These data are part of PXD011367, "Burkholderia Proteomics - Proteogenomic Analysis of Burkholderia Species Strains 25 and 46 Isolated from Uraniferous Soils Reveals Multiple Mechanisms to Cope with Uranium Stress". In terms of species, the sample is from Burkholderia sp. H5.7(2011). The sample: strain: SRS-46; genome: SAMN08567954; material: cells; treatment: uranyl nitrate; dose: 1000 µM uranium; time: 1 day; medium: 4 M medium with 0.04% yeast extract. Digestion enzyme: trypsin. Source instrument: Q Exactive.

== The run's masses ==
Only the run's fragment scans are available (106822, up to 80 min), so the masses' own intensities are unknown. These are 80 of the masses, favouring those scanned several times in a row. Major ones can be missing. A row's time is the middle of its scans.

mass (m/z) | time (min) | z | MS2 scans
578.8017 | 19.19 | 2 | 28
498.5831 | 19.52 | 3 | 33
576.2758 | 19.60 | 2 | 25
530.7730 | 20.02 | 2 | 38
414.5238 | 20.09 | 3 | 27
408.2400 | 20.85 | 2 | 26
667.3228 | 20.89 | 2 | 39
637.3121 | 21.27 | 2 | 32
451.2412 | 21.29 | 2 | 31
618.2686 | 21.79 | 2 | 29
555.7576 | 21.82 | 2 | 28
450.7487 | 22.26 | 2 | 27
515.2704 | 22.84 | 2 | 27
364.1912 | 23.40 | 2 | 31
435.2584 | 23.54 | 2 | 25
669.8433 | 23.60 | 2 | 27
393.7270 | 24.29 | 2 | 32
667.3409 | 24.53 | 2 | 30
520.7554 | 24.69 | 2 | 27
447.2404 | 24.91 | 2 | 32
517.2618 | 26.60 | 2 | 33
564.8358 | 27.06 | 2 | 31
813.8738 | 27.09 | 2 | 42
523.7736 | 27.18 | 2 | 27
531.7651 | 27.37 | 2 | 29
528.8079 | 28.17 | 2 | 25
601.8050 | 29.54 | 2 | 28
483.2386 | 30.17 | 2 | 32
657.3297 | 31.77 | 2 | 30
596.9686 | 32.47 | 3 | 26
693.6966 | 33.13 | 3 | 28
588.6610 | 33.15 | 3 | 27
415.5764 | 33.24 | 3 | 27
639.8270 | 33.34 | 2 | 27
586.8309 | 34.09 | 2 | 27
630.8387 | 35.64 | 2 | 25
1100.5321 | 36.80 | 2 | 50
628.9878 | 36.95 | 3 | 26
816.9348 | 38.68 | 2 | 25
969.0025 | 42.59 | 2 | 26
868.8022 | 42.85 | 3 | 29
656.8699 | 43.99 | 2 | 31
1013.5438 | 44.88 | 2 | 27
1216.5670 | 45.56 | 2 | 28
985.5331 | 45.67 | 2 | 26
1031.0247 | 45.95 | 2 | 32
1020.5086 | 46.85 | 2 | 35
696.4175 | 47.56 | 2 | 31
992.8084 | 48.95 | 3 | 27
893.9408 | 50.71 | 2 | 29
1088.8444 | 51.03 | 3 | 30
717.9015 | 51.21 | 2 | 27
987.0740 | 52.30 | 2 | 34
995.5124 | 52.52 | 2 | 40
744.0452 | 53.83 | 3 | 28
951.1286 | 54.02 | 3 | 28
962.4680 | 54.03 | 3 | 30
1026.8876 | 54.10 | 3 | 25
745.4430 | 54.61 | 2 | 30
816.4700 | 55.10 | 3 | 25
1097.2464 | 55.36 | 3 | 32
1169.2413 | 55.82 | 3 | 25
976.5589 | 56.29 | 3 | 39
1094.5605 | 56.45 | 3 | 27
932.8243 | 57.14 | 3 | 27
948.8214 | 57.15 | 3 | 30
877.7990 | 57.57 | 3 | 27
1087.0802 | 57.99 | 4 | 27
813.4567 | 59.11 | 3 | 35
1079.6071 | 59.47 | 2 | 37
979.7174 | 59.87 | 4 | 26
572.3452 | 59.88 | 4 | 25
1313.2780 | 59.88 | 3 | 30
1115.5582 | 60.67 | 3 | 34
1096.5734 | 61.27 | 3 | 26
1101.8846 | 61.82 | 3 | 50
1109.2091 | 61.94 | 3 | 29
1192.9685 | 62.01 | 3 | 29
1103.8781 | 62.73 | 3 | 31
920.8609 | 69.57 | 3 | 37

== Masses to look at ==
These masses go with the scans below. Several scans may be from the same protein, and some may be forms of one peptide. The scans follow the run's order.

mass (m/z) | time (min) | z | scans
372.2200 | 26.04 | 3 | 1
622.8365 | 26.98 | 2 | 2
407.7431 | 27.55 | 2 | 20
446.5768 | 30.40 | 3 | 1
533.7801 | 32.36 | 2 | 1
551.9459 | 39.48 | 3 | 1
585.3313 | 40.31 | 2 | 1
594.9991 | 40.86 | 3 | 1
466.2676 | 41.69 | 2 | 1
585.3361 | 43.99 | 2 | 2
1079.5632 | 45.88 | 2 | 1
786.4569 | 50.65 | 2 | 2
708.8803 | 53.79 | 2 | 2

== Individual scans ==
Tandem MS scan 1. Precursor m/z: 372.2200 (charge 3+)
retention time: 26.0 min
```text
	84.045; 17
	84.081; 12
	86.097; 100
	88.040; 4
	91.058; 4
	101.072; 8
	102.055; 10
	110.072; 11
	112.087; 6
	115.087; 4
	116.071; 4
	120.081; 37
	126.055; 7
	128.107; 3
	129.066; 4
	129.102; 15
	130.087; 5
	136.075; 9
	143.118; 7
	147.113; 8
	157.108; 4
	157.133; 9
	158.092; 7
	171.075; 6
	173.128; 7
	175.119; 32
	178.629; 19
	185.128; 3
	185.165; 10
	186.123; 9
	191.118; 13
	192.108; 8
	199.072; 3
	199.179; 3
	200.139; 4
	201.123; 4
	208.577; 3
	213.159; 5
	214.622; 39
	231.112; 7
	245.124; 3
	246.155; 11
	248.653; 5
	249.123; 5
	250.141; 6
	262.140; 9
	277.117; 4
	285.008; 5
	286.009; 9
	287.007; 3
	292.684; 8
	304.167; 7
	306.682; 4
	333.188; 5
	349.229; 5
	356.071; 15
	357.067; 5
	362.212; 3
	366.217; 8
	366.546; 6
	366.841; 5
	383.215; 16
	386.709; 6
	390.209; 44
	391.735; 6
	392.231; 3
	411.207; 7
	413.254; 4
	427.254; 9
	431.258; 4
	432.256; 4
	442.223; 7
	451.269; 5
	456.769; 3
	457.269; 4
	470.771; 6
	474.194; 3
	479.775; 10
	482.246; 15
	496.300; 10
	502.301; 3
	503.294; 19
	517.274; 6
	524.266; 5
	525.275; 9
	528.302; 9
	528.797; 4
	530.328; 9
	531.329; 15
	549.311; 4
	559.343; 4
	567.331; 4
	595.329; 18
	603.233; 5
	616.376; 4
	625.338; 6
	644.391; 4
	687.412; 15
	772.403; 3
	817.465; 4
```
Fragment annotation: 175.119 [y1 +R], 333.188 [y3 +AS], 390.209 [y4 +G], 503.294 [y5 +L], 616.376 [y6 +L], 687.412 [y7 +A], 479.775 [y9++ +RD], 157.108 [b2++ +RR], 214.622 [b3++ +D], 250.141 [b4++ +A], 306.682 [b5++ +L], 391.735 [b7++ +LG], 427.254 [b8++ +A], 470.771 [b9++ +S], 158.092 [y1-NH3], 245.124 [y2-NH3], 411.207 [b3-NH3], 482.246 [b4-NH3], 595.329 [b5-NH3], 366.217 [precursor-H2O+++], 366.546 [precursor-NH3+++], 101.072 [int GA-CO], 129.066 [int GA], 157.133 [int AL-CO], 185.128 [int AL], 86.097 [Imm-L/I], 88.040 [Imm-D], 112.087 [Imm-R-NH3]
Putative IDs: {"RRDALLGASR": "99%"}
From: Zn-dependent hydrolase (JAO13_36170, A0A8I1AV37, Burkholderia cepacia)

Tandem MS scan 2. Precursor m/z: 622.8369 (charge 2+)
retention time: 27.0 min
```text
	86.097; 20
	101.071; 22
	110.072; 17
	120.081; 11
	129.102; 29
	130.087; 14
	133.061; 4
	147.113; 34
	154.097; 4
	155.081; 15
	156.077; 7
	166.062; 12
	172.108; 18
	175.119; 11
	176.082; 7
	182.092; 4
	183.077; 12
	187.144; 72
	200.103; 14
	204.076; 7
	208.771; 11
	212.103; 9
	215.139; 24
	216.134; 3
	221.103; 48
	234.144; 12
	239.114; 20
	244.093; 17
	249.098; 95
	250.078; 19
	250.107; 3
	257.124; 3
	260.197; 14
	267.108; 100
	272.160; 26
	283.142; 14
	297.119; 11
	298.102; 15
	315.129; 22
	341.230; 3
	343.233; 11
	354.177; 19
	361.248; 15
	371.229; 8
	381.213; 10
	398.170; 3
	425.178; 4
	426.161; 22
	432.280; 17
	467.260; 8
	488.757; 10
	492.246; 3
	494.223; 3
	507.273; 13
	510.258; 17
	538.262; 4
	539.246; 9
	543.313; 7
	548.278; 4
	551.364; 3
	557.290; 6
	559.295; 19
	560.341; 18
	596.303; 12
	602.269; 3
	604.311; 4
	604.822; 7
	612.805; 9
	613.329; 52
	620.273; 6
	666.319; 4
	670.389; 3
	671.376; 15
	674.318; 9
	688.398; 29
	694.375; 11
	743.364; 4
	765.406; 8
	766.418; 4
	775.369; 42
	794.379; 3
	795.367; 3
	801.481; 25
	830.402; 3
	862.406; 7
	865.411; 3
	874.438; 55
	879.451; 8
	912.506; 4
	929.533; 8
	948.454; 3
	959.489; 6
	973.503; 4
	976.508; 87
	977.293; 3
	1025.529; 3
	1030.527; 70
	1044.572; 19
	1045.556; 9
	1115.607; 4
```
Fragment annotation: 175.119 [y1 +R], 559.295 [y5], 674.318 [y6 +D], 775.369 [y7 +T], 874.438 [y8 +V], 973.503 [y9 +V], 1030.527 [y10 +G], 215.139 [b2 +TI], 272.160 [b3 +G], 371.229 [b4 +V], 187.144 [a2], 343.233 [a4], 257.124 [int AQG], 86.097 [Imm-L/I], 101.071 [Imm-Q]
Putative IDs: {"TIGVVTDAQGQR": "95%"}
From: Zn-dependent hydrolase (JAO13_36170, A0A8I1AV37, Burkholderia cepacia)
Looks chimeric with: QADQLQQATLK/2 at m/z 622.34, with 147.113 [y1], 200.103 [b2], 260.197 [y2], 315.129 [b3], 432.280 [y4], 560.341 [y5], 688.398 [y6], 801.481 [y7], 1044.572 [y9], 1115.607 [y10]

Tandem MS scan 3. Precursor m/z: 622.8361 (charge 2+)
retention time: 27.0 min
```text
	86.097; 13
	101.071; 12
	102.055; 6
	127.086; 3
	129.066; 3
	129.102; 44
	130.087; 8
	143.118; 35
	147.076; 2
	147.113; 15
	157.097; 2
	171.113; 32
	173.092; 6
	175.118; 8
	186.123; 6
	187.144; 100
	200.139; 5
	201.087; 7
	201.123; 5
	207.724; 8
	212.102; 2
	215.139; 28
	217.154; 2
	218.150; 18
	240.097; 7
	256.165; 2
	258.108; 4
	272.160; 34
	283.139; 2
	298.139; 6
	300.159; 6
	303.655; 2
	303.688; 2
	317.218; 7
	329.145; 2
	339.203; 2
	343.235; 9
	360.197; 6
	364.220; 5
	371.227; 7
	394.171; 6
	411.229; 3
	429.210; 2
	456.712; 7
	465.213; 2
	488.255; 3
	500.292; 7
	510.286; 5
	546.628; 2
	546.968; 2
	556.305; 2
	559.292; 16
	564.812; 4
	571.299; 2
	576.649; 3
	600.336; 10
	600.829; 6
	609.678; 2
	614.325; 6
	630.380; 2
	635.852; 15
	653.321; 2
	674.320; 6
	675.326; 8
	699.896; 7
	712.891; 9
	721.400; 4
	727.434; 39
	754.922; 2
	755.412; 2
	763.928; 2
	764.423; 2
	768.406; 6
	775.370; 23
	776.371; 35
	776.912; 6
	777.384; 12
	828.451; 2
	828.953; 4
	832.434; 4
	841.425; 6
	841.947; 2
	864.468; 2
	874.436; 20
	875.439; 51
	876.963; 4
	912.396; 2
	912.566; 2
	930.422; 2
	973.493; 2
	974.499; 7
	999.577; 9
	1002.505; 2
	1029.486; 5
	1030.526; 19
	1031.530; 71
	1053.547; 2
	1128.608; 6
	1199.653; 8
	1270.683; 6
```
Same precursor as scan 2 and at about the same time. Shared peaks include that scan's b4, y1, y5, y6, y7, y8, y9 and y10.
Fragment annotation: 175.118 [y1 +R], 360.197 [y3 +GQ], 488.255 [y4 +Q], 559.292 [y5 +A], 674.320 [y6 +D], 775.370 [y7 +T], 874.436 [y8 +V], 973.493 [y9 +V], 1030.526 [y10 +G], 215.139 [b2 +TI], 272.160 [b3 +G], 371.227 [b4 +V], 429.210 [y8-NH3++], 187.144 [a2], 343.235 [a4], 614.325 [precursor-NH3++], 256.165 [int GVV], 86.097 [Imm-L/I], 101.071 [Imm-Q]
Putative IDs: {"TIGVVTDAQGQR": "99%"}
From: Zn-dependent hydrolase (JAO13_36170, A0A8I1AV37, Burkholderia cepacia)

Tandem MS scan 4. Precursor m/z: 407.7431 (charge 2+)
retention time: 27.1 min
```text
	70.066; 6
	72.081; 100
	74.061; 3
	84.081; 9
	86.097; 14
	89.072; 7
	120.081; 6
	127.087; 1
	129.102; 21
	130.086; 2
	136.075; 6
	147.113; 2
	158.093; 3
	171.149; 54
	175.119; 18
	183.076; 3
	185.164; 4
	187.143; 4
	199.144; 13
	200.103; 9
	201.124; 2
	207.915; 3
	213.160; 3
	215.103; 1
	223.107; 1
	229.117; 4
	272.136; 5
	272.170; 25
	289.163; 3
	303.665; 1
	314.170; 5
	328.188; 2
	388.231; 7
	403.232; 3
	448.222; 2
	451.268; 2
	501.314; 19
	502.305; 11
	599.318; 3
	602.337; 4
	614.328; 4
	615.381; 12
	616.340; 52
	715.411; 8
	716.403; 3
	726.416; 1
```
Fragment annotation: 175.119 [y1 +R], 289.163 [y2 +N], 388.231 [y3 +V], 501.314 [y4 +L], 616.340 [y5 +D], 715.411 [y6 +V], 199.144 [b2 +VV], 314.170 [b3 +D], 158.093 [y1-NH3], 272.136 [y2-NH3], 599.318 [y5-NH3], 171.149 [a2], 185.164 [int LV-CO], 201.124 [int DL-CO], 213.160 [int LV], 215.103 [int VD], 229.117 [int DL], 328.188 [int VDL], 72.081 [Imm-V], 86.097 [Imm-L/I]
Putative IDs: {"VVDLVNR": "99%"}
From: Zn-dependent hydrolase (JAO13_36170, A0A8I1AV37, Burkholderia cepacia)

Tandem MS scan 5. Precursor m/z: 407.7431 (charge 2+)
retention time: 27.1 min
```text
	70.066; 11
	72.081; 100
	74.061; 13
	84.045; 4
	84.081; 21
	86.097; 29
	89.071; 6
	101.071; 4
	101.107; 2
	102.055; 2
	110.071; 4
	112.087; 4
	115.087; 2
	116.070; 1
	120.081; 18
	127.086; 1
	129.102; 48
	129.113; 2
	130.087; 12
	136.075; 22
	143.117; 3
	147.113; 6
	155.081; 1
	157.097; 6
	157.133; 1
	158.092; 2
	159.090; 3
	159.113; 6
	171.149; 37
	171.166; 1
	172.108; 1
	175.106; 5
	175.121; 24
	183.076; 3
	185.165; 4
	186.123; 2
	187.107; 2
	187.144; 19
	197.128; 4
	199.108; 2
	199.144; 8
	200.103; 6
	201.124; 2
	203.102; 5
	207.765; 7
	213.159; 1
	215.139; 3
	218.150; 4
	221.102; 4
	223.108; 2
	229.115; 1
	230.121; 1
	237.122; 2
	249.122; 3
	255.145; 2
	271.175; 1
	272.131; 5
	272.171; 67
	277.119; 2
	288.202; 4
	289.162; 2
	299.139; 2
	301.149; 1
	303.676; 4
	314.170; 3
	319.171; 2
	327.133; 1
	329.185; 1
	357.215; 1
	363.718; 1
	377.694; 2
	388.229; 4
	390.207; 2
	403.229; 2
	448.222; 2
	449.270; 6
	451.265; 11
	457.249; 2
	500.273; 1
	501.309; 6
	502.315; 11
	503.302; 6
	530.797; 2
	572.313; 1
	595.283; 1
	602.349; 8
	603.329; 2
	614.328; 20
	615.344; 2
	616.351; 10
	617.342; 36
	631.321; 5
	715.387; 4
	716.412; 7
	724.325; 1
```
The same precursor as scan 4 and at about the same time. Recurring here: that scan's b2, b3, y1, y2, y3 and y4.
Fragment annotation: 175.121 [y1 +R], 289.162 [y2 +N], 388.229 [y3 +V], 501.309 [y4 +L], 199.144 [b2 +VV], 314.170 [b3 +D], 158.092 [y1-NH3], 171.149 [a2], 72.081 [Imm-V], 86.097 [Imm-L/I], 112.087 [Imm-R-NH3], 129.113 [Imm-R]
Putative IDs: {"VVDLVNR": "90%"}
From: Zn-dependent hydrolase (JAO13_36170, A0A8I1AV37, Burkholderia cepacia)

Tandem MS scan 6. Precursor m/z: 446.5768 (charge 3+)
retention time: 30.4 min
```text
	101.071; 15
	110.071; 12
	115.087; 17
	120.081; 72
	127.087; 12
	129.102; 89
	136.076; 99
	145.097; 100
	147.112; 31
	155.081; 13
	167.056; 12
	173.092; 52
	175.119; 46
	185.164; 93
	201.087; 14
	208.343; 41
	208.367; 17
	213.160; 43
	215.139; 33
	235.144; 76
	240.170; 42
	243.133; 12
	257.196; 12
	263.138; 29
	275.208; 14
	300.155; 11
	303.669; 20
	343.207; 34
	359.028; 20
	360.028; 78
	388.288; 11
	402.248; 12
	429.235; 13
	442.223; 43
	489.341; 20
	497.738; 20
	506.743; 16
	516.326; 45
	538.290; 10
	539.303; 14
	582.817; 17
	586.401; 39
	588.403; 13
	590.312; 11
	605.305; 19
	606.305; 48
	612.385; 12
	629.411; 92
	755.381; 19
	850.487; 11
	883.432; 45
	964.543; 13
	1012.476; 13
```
Fragment annotation: 175.119 [y1 +R], 402.248 [y3 +NL], 539.303 [y4 +H], 755.381 [y6 +SE], 883.432 [y8 +GA], 442.223 [y8++], 1012.476 [y9 +E], 506.743 [y9++], 213.160 [b2 +IV], 497.738 [y9-H2O++], 185.164 [a2], 300.155 [int LEG], 110.071 [Imm-H]
Putative IDs: {"IVLEGASEHNLR": "99%"}
From: UvrABC system protein A (uvrA, A0AB74DAB5, Burkholderia ubonensis)
Looks chimeric with: TAAENDFVTLKK/3 at m/z 446.24, with 147.112 [y1], 173.092 [b2], 275.208 [y2], 388.288 [y3], 489.341 [y4], 588.403 [y5], 964.543 [y8]

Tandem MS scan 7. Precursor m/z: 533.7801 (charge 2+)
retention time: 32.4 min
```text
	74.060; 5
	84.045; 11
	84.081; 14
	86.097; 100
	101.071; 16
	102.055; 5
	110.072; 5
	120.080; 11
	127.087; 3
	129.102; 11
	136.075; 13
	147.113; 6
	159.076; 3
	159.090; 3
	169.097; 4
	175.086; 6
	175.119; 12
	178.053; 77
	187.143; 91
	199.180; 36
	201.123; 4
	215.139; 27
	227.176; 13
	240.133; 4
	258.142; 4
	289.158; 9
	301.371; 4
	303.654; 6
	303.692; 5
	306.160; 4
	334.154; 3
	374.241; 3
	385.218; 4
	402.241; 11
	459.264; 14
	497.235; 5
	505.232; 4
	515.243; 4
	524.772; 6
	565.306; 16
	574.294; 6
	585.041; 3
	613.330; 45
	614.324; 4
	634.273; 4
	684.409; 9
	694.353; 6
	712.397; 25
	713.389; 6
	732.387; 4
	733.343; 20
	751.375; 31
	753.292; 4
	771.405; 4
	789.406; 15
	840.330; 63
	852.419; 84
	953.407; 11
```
Fragment annotation: 175.119 [y1 +R], 289.158 [y3 +GG], 402.241 [y4 +L], 565.306 [y5 +Y], 694.353 [y6 +E], 751.375 [y7 +G], 852.419 [y8 +T], 215.139 [b2 +TL], 385.218 [y4-NH3], 74.060 [a1], 187.143 [a2], 524.772 [precursor-H2O++], 159.076 [int TG], 84.045 [Imm-E-H2O], 86.097 [Imm-L/I], 102.055 [Imm-E], 136.075 [Imm-Y]
Putative IDs: {"TLTGEYLGGR": "99%"}
From: UvrABC system protein A (uvrA, A0AB74DAB5, Burkholderia ubonensis)
Looks chimeric with: RVEVEVVGTQEVQK/3 at m/z 533.96, with 147.113 [y1], 374.241 [y3], 613.330 [b5], 712.397 [b6], 732.387 [y6], 789.406 [y7]

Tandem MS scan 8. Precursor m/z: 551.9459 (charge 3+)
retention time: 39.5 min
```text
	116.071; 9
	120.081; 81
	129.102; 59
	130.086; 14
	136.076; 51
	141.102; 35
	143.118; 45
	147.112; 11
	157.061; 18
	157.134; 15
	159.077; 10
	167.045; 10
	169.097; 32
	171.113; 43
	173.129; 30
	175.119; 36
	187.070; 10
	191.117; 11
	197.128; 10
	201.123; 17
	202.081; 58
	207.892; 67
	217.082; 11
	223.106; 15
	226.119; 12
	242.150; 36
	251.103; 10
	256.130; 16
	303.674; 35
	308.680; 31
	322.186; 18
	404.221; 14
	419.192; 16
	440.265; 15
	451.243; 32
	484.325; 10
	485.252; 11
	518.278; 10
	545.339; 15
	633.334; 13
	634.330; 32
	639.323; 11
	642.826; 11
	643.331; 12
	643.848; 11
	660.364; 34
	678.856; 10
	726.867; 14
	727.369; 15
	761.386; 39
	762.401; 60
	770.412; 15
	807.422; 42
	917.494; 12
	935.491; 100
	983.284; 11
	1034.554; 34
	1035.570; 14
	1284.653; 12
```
Fragment annotation: 147.112 [y1 +K], 545.339 [y4 +EIR], 660.364 [y5 +D], 404.221 [y6++ +F], 935.491 [y8 +GA], 1034.554 [y9 +V], 1284.653 [y11 +SY], 642.826 [y11++], 202.081 [b2 +SN], 129.102 [y1-H2O], 130.086 [y1-NH3], 256.130 [int PAS], 419.192 [int PASY], 120.081 [Imm-F], 136.076 [Imm-Y], 643.331 [y11++ isotope]
Putative IDs: {"SNPASYVGAFDEIRK": "99%"}
From: UvrABC system protein A (uvrA, A0AB74DAB5, Burkholderia ubonensis)

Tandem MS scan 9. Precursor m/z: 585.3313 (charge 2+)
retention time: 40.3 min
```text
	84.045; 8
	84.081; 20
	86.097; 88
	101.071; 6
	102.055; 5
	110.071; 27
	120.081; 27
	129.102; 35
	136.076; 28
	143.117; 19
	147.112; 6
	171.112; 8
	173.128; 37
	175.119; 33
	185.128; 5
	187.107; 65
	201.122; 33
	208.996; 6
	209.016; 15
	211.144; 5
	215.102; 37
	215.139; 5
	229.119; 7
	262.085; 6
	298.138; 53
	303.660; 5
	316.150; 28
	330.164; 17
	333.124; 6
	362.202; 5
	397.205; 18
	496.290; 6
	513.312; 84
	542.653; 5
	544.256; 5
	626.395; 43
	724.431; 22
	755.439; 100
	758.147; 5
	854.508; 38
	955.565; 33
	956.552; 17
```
Fragment annotation: 175.119 [y1 +R], 513.312 [y4 +PLQ], 626.395 [y5 +I], 755.439 [y6 +E], 854.508 [y7 +V], 215.102 [b2 +DV], 316.150 [b3 +T], 544.256 [b5 +VE], 496.290 [y4-NH3], 298.138 [b3-H2O], 397.205 [b4-H2O], 187.107 [a2], 173.128 [int VT-CO], 201.122 [int VT], 211.144 [int IP], 229.119 [int VE], 330.164 [int TVE], 84.045 [Imm-E-H2O], 86.097 [Imm-L/I], 101.071 [Imm-Q], 102.055 [Imm-E]
Putative IDs: {"DVTVEIPLQR": "99%"}
From: UvrABC system protein A (uvrA, A0AB74DAB5, Burkholderia ubonensis)

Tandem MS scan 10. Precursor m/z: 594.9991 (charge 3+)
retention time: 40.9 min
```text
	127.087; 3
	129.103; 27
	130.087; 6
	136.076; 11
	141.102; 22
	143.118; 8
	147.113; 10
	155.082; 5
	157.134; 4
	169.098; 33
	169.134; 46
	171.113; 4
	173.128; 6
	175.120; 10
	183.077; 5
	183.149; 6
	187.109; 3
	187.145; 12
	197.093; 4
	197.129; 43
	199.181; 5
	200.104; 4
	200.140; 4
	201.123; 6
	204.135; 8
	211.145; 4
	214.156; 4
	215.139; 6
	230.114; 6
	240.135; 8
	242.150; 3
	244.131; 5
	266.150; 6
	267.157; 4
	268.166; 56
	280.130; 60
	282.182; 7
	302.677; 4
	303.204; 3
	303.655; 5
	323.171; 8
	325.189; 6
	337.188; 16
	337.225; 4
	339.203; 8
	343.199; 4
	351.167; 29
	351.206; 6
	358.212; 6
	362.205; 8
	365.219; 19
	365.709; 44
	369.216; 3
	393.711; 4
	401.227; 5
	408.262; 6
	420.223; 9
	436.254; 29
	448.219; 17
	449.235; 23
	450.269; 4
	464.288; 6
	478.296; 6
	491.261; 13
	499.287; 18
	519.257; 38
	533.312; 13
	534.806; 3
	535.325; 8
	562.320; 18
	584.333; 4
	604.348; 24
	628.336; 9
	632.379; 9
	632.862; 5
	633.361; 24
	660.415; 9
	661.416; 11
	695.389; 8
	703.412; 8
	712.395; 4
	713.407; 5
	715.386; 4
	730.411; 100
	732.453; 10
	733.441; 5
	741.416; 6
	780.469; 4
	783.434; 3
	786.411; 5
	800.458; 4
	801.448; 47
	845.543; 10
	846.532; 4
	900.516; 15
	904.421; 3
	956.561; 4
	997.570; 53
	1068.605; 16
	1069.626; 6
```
Fragment annotation: none
Putative IDs: no confident match

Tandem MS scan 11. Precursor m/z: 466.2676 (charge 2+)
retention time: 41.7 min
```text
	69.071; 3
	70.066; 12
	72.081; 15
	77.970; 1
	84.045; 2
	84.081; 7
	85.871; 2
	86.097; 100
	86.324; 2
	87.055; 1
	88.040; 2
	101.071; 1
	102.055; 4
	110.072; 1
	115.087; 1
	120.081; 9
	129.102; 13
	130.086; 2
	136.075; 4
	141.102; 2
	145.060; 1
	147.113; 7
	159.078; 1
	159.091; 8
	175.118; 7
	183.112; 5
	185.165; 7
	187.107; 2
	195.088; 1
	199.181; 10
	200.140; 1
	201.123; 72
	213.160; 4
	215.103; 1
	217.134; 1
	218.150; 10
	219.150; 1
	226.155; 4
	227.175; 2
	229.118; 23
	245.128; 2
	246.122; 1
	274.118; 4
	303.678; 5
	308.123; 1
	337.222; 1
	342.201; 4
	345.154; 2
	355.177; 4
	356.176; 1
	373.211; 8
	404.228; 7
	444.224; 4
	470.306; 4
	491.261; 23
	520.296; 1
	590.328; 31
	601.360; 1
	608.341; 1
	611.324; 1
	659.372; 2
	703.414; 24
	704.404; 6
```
Fragment annotation: 147.113 [y1 +K], 218.150 [y2 +A], 404.228 [y3 +W], 491.261 [y4 +S], 590.328 [y5 +V], 703.414 [y6 +I], 229.118 [b2 +DL], 342.201 [b3 +I], 129.102 [y1-H2O], 130.086 [y1-NH3], 200.140 [y2-H2O], 88.040 [a1], 201.123 [a2], 185.165 [int IV-CO], 187.107 [int VS], 199.181 [int LI-CO], 213.160 [int IV], 227.175 [int LI], 246.122 [int SW-CO], 274.118 [int SW], 345.154 [int SWA], 444.224 [int VSWA], 72.081 [Imm-V], 84.081 [Imm-K-NH3], 86.097 [Imm-L/I], 159.091 [Imm-W]
Putative IDs: {"DLIVSWAK": "99%"}
From: a variant or close relative of Zn-dependent hydrolase (JAO13_36170, A0A8I1AV37, Burkholderia cepacia)

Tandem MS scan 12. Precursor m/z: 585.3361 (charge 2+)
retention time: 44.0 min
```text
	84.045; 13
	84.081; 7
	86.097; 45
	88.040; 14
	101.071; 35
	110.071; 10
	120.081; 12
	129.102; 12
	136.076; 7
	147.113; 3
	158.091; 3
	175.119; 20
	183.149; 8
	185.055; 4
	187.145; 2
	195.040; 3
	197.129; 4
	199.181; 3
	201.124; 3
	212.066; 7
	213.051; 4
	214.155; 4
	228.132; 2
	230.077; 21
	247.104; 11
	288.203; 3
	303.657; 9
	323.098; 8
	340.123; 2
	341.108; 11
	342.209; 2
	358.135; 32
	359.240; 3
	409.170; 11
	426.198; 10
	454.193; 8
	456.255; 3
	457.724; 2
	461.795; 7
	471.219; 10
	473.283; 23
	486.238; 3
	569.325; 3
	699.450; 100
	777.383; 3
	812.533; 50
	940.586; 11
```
Fragment annotation: 175.119 [y1 +R], 288.203 [y2 +L], 359.240 [y3 +A], 473.283 [y4 +N], 699.450 [y6 +LL], 812.533 [y7 +I], 940.586 [y8 +Q], 230.077 [b2 +DN], 358.135 [b3 +Q], 471.219 [b4 +I], 158.091 [y1-NH3], 342.209 [y3-NH3], 456.255 [y4-NH3], 212.066 [b2-H2O], 213.051 [b2-NH3], 340.123 [b3-H2O], 341.108 [b3-NH3], 454.193 [b4-NH3], 88.040 [a1], 228.132 [int LN], 84.045 [Imm-Q-NH3], 86.097 [Imm-L/I], 101.071 [Imm-Q]
Putative IDs: {"DNQILLNALR": "99%"}
From: UvrABC system protein A (uvrA, A0AB74DAB5, Burkholderia ubonensis)

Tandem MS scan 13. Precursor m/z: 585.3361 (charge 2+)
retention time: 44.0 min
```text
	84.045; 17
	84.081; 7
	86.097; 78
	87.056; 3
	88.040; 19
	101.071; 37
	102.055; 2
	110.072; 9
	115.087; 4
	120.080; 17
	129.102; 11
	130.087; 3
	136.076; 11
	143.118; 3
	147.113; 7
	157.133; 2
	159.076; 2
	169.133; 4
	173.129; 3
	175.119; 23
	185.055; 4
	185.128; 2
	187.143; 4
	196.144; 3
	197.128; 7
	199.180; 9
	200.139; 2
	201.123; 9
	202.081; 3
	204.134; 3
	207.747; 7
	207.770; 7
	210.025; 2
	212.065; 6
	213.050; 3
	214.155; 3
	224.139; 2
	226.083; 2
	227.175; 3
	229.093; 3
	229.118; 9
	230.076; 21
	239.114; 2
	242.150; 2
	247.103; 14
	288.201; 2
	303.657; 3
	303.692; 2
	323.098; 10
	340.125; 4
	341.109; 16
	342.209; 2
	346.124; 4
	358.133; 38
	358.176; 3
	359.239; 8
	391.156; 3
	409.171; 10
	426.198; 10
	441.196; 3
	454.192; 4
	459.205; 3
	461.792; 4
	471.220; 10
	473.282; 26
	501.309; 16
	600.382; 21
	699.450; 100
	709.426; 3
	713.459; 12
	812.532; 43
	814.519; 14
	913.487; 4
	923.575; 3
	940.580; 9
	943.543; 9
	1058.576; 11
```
Same precursor as scan 12 and at about the same time. The peaks in common include scan 12's b3, b4, y1, y2, y3, y4, y6 and y7.
Fragment annotation: 175.119 [y1 +R], 288.201 [y2 +L], 359.239 [y3 +A], 473.282 [y4 +N], 699.450 [y6 +LL], 812.532 [y7 +I], 230.076 [b2 +DN], 358.133 [b3 +Q], 471.220 [b4 +I], 342.209 [y3-NH3], 212.065 [b2-H2O], 213.050 [b2-NH3], 340.125 [b3-H2O], 341.109 [b3-NH3], 454.192 [b4-NH3], 88.040 [a1], 202.081 [a2], 157.133 [int AL-CO], 185.128 [int AL], 199.180 [int IL-CO], 214.155 [int QI-CO], 227.175 [int IL], 242.150 [int QI], 84.045 [Imm-Q-NH3], 86.097 [Imm-L/I], 87.056 [Imm-N], 101.071 [Imm-Q]
Putative IDs: {"DNQILLNALR": "99%"}
From: UvrABC system protein A (uvrA, A0AB74DAB5, Burkholderia ubonensis)

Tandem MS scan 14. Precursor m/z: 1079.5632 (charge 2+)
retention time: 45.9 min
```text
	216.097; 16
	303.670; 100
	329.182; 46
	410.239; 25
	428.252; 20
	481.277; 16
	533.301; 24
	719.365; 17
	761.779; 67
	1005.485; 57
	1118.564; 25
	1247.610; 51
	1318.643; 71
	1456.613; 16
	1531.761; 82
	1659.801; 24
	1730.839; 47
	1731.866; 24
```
Fragment annotation: 533.301 [y5], 1005.485 [y10], 1118.564 [y11 +L], 1531.761 [y16], 1659.801 [y17 +Q], 1730.839 [y18 +A], 216.097 [b3 +GGT], 329.182 [b4 +L], 428.252 [b5 +V], 410.239 [b5-H2O], 481.277 [b6-H2O]
Putative IDs: {"GGTLVAQGAVADLAAQSDSVTGR(me)": "25%", "GGTLVAQGAVADLAAQSD(me)SVTGR": "15%", "another sequence or form": "60%"}
The peaks do not settle the modification site.
From: a variant or close relative of UvrABC system protein A (uvrA, A0AB74DAB5, Burkholderia ubonensis), if the peptide is right

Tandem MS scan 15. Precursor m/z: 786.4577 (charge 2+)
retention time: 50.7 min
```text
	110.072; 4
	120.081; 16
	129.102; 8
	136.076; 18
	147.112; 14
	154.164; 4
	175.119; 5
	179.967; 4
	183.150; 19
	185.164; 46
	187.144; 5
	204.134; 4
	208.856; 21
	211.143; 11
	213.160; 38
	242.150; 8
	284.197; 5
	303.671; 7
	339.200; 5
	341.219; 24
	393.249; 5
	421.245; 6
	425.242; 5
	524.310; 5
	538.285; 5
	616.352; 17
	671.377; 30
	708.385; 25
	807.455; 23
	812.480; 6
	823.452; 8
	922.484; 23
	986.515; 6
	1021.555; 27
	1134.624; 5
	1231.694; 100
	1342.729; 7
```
Fragment annotation: 147.112 [y1 +K], 538.285 [y4 +EYV], 708.385 [y6 +GL], 807.455 [y7 +V], 922.484 [y8 +D], 1021.555 [y9 +V], 1134.624 [y10 +I], 1231.694 [y11 +P], 616.352 [y11++], 213.160 [b2 +VL], 341.219 [b3 +Q], 129.102 [y1-H2O], 1342.729 [y12-NH3], 671.377 [y12-H2O++], 421.245 [b4-NH3], 185.164 [a2], 183.150 [int PI-CO], 211.143 [int PI], 242.150 [int LQ], 339.200 [int LQP], 136.076 [Imm-Y]
Putative IDs: {"VLQPIVDVGLEYVK": "99%"}
From: UvrABC system protein A (uvrA, A0AB74DAB5, Burkholderia ubonensis)

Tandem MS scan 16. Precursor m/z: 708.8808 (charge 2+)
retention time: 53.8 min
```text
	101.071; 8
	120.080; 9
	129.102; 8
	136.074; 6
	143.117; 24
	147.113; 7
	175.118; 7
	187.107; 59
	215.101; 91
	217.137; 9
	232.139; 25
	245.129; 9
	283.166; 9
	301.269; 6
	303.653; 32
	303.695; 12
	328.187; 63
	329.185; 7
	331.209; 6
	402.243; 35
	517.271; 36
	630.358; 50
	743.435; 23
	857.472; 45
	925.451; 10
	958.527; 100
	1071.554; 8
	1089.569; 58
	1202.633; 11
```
Fragment annotation: 175.118 [y1 +R], 232.139 [y2 +G], 331.209 [y3 +V], 402.243 [y4 +A], 517.271 [y5 +D], 630.358 [y6 +L], 743.435 [y7 +L], 857.472 [y8 +N], 958.527 [y9 +T], 1089.569 [y10 +M], 1202.633 [y11 +L], 215.101 [b2 +DV], 328.187 [b3 +L], 1071.554 [y10-H2O], 187.107 [a2], 217.137 [int LM-CO], 245.129 [int LM]
Putative IDs: {"DVLMTNLLDAVGR": "99%"}
From: UvrABC system protein A (uvrA, A0AB74DAB5, Burkholderia ubonensis)

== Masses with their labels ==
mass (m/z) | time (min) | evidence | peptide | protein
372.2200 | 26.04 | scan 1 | RRDALLGASR | Zn-dependent hydrolase (A0A8I1AV37)
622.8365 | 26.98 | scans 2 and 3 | TIGVVTDAQGQR | Zn-dependent hydrolase (A0A8I1AV37)
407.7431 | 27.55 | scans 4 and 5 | VVDLVNR | Zn-dependent hydrolase (A0A8I1AV37)
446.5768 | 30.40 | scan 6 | IVLEGASEHNLR | uvrA
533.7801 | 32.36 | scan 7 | TLTGEYLGGR | uvrA
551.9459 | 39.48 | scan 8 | SNPASYVGAFDEIRK | uvrA
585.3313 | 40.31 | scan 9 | DVTVEIPLQR | uvrA
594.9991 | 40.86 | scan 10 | unknown | -
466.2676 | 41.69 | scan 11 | DLIVSWAK | a variant or close relative of Zn-dependent hydrolase (A0A8I1AV37)
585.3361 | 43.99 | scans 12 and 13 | DNQILLNALR | uvrA
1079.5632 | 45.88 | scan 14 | GGTLVAQGAVADLAAQSDSVTGR(me) (only a guess) | a variant or close relative of uvrA, if the peptide is right
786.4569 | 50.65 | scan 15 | VLQPIVDVGLEYVK | uvrA
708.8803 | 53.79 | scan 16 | DVLMTNLLDAVGR | uvrA

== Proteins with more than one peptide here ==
- Scans 1, 2, 3, 4, 5 and 11: 4 peptides of Zn-dependent hydrolase (JAO13_36170, A0A8I1AV37, Burkholderia cepacia) or of its close relatives.
- Scans 6, 7, 8, 9, 12, 13, 15 and 16: 7 peptides of UvrABC system protein A (uvrA, A0AB74DAB5, Burkholderia ubonensis). These scans cover residues 608-617, 638-659, 723-737, 837-850, 1470-1479 and 1608-1620 of its 1963 residues. Scan 14 may belong here too.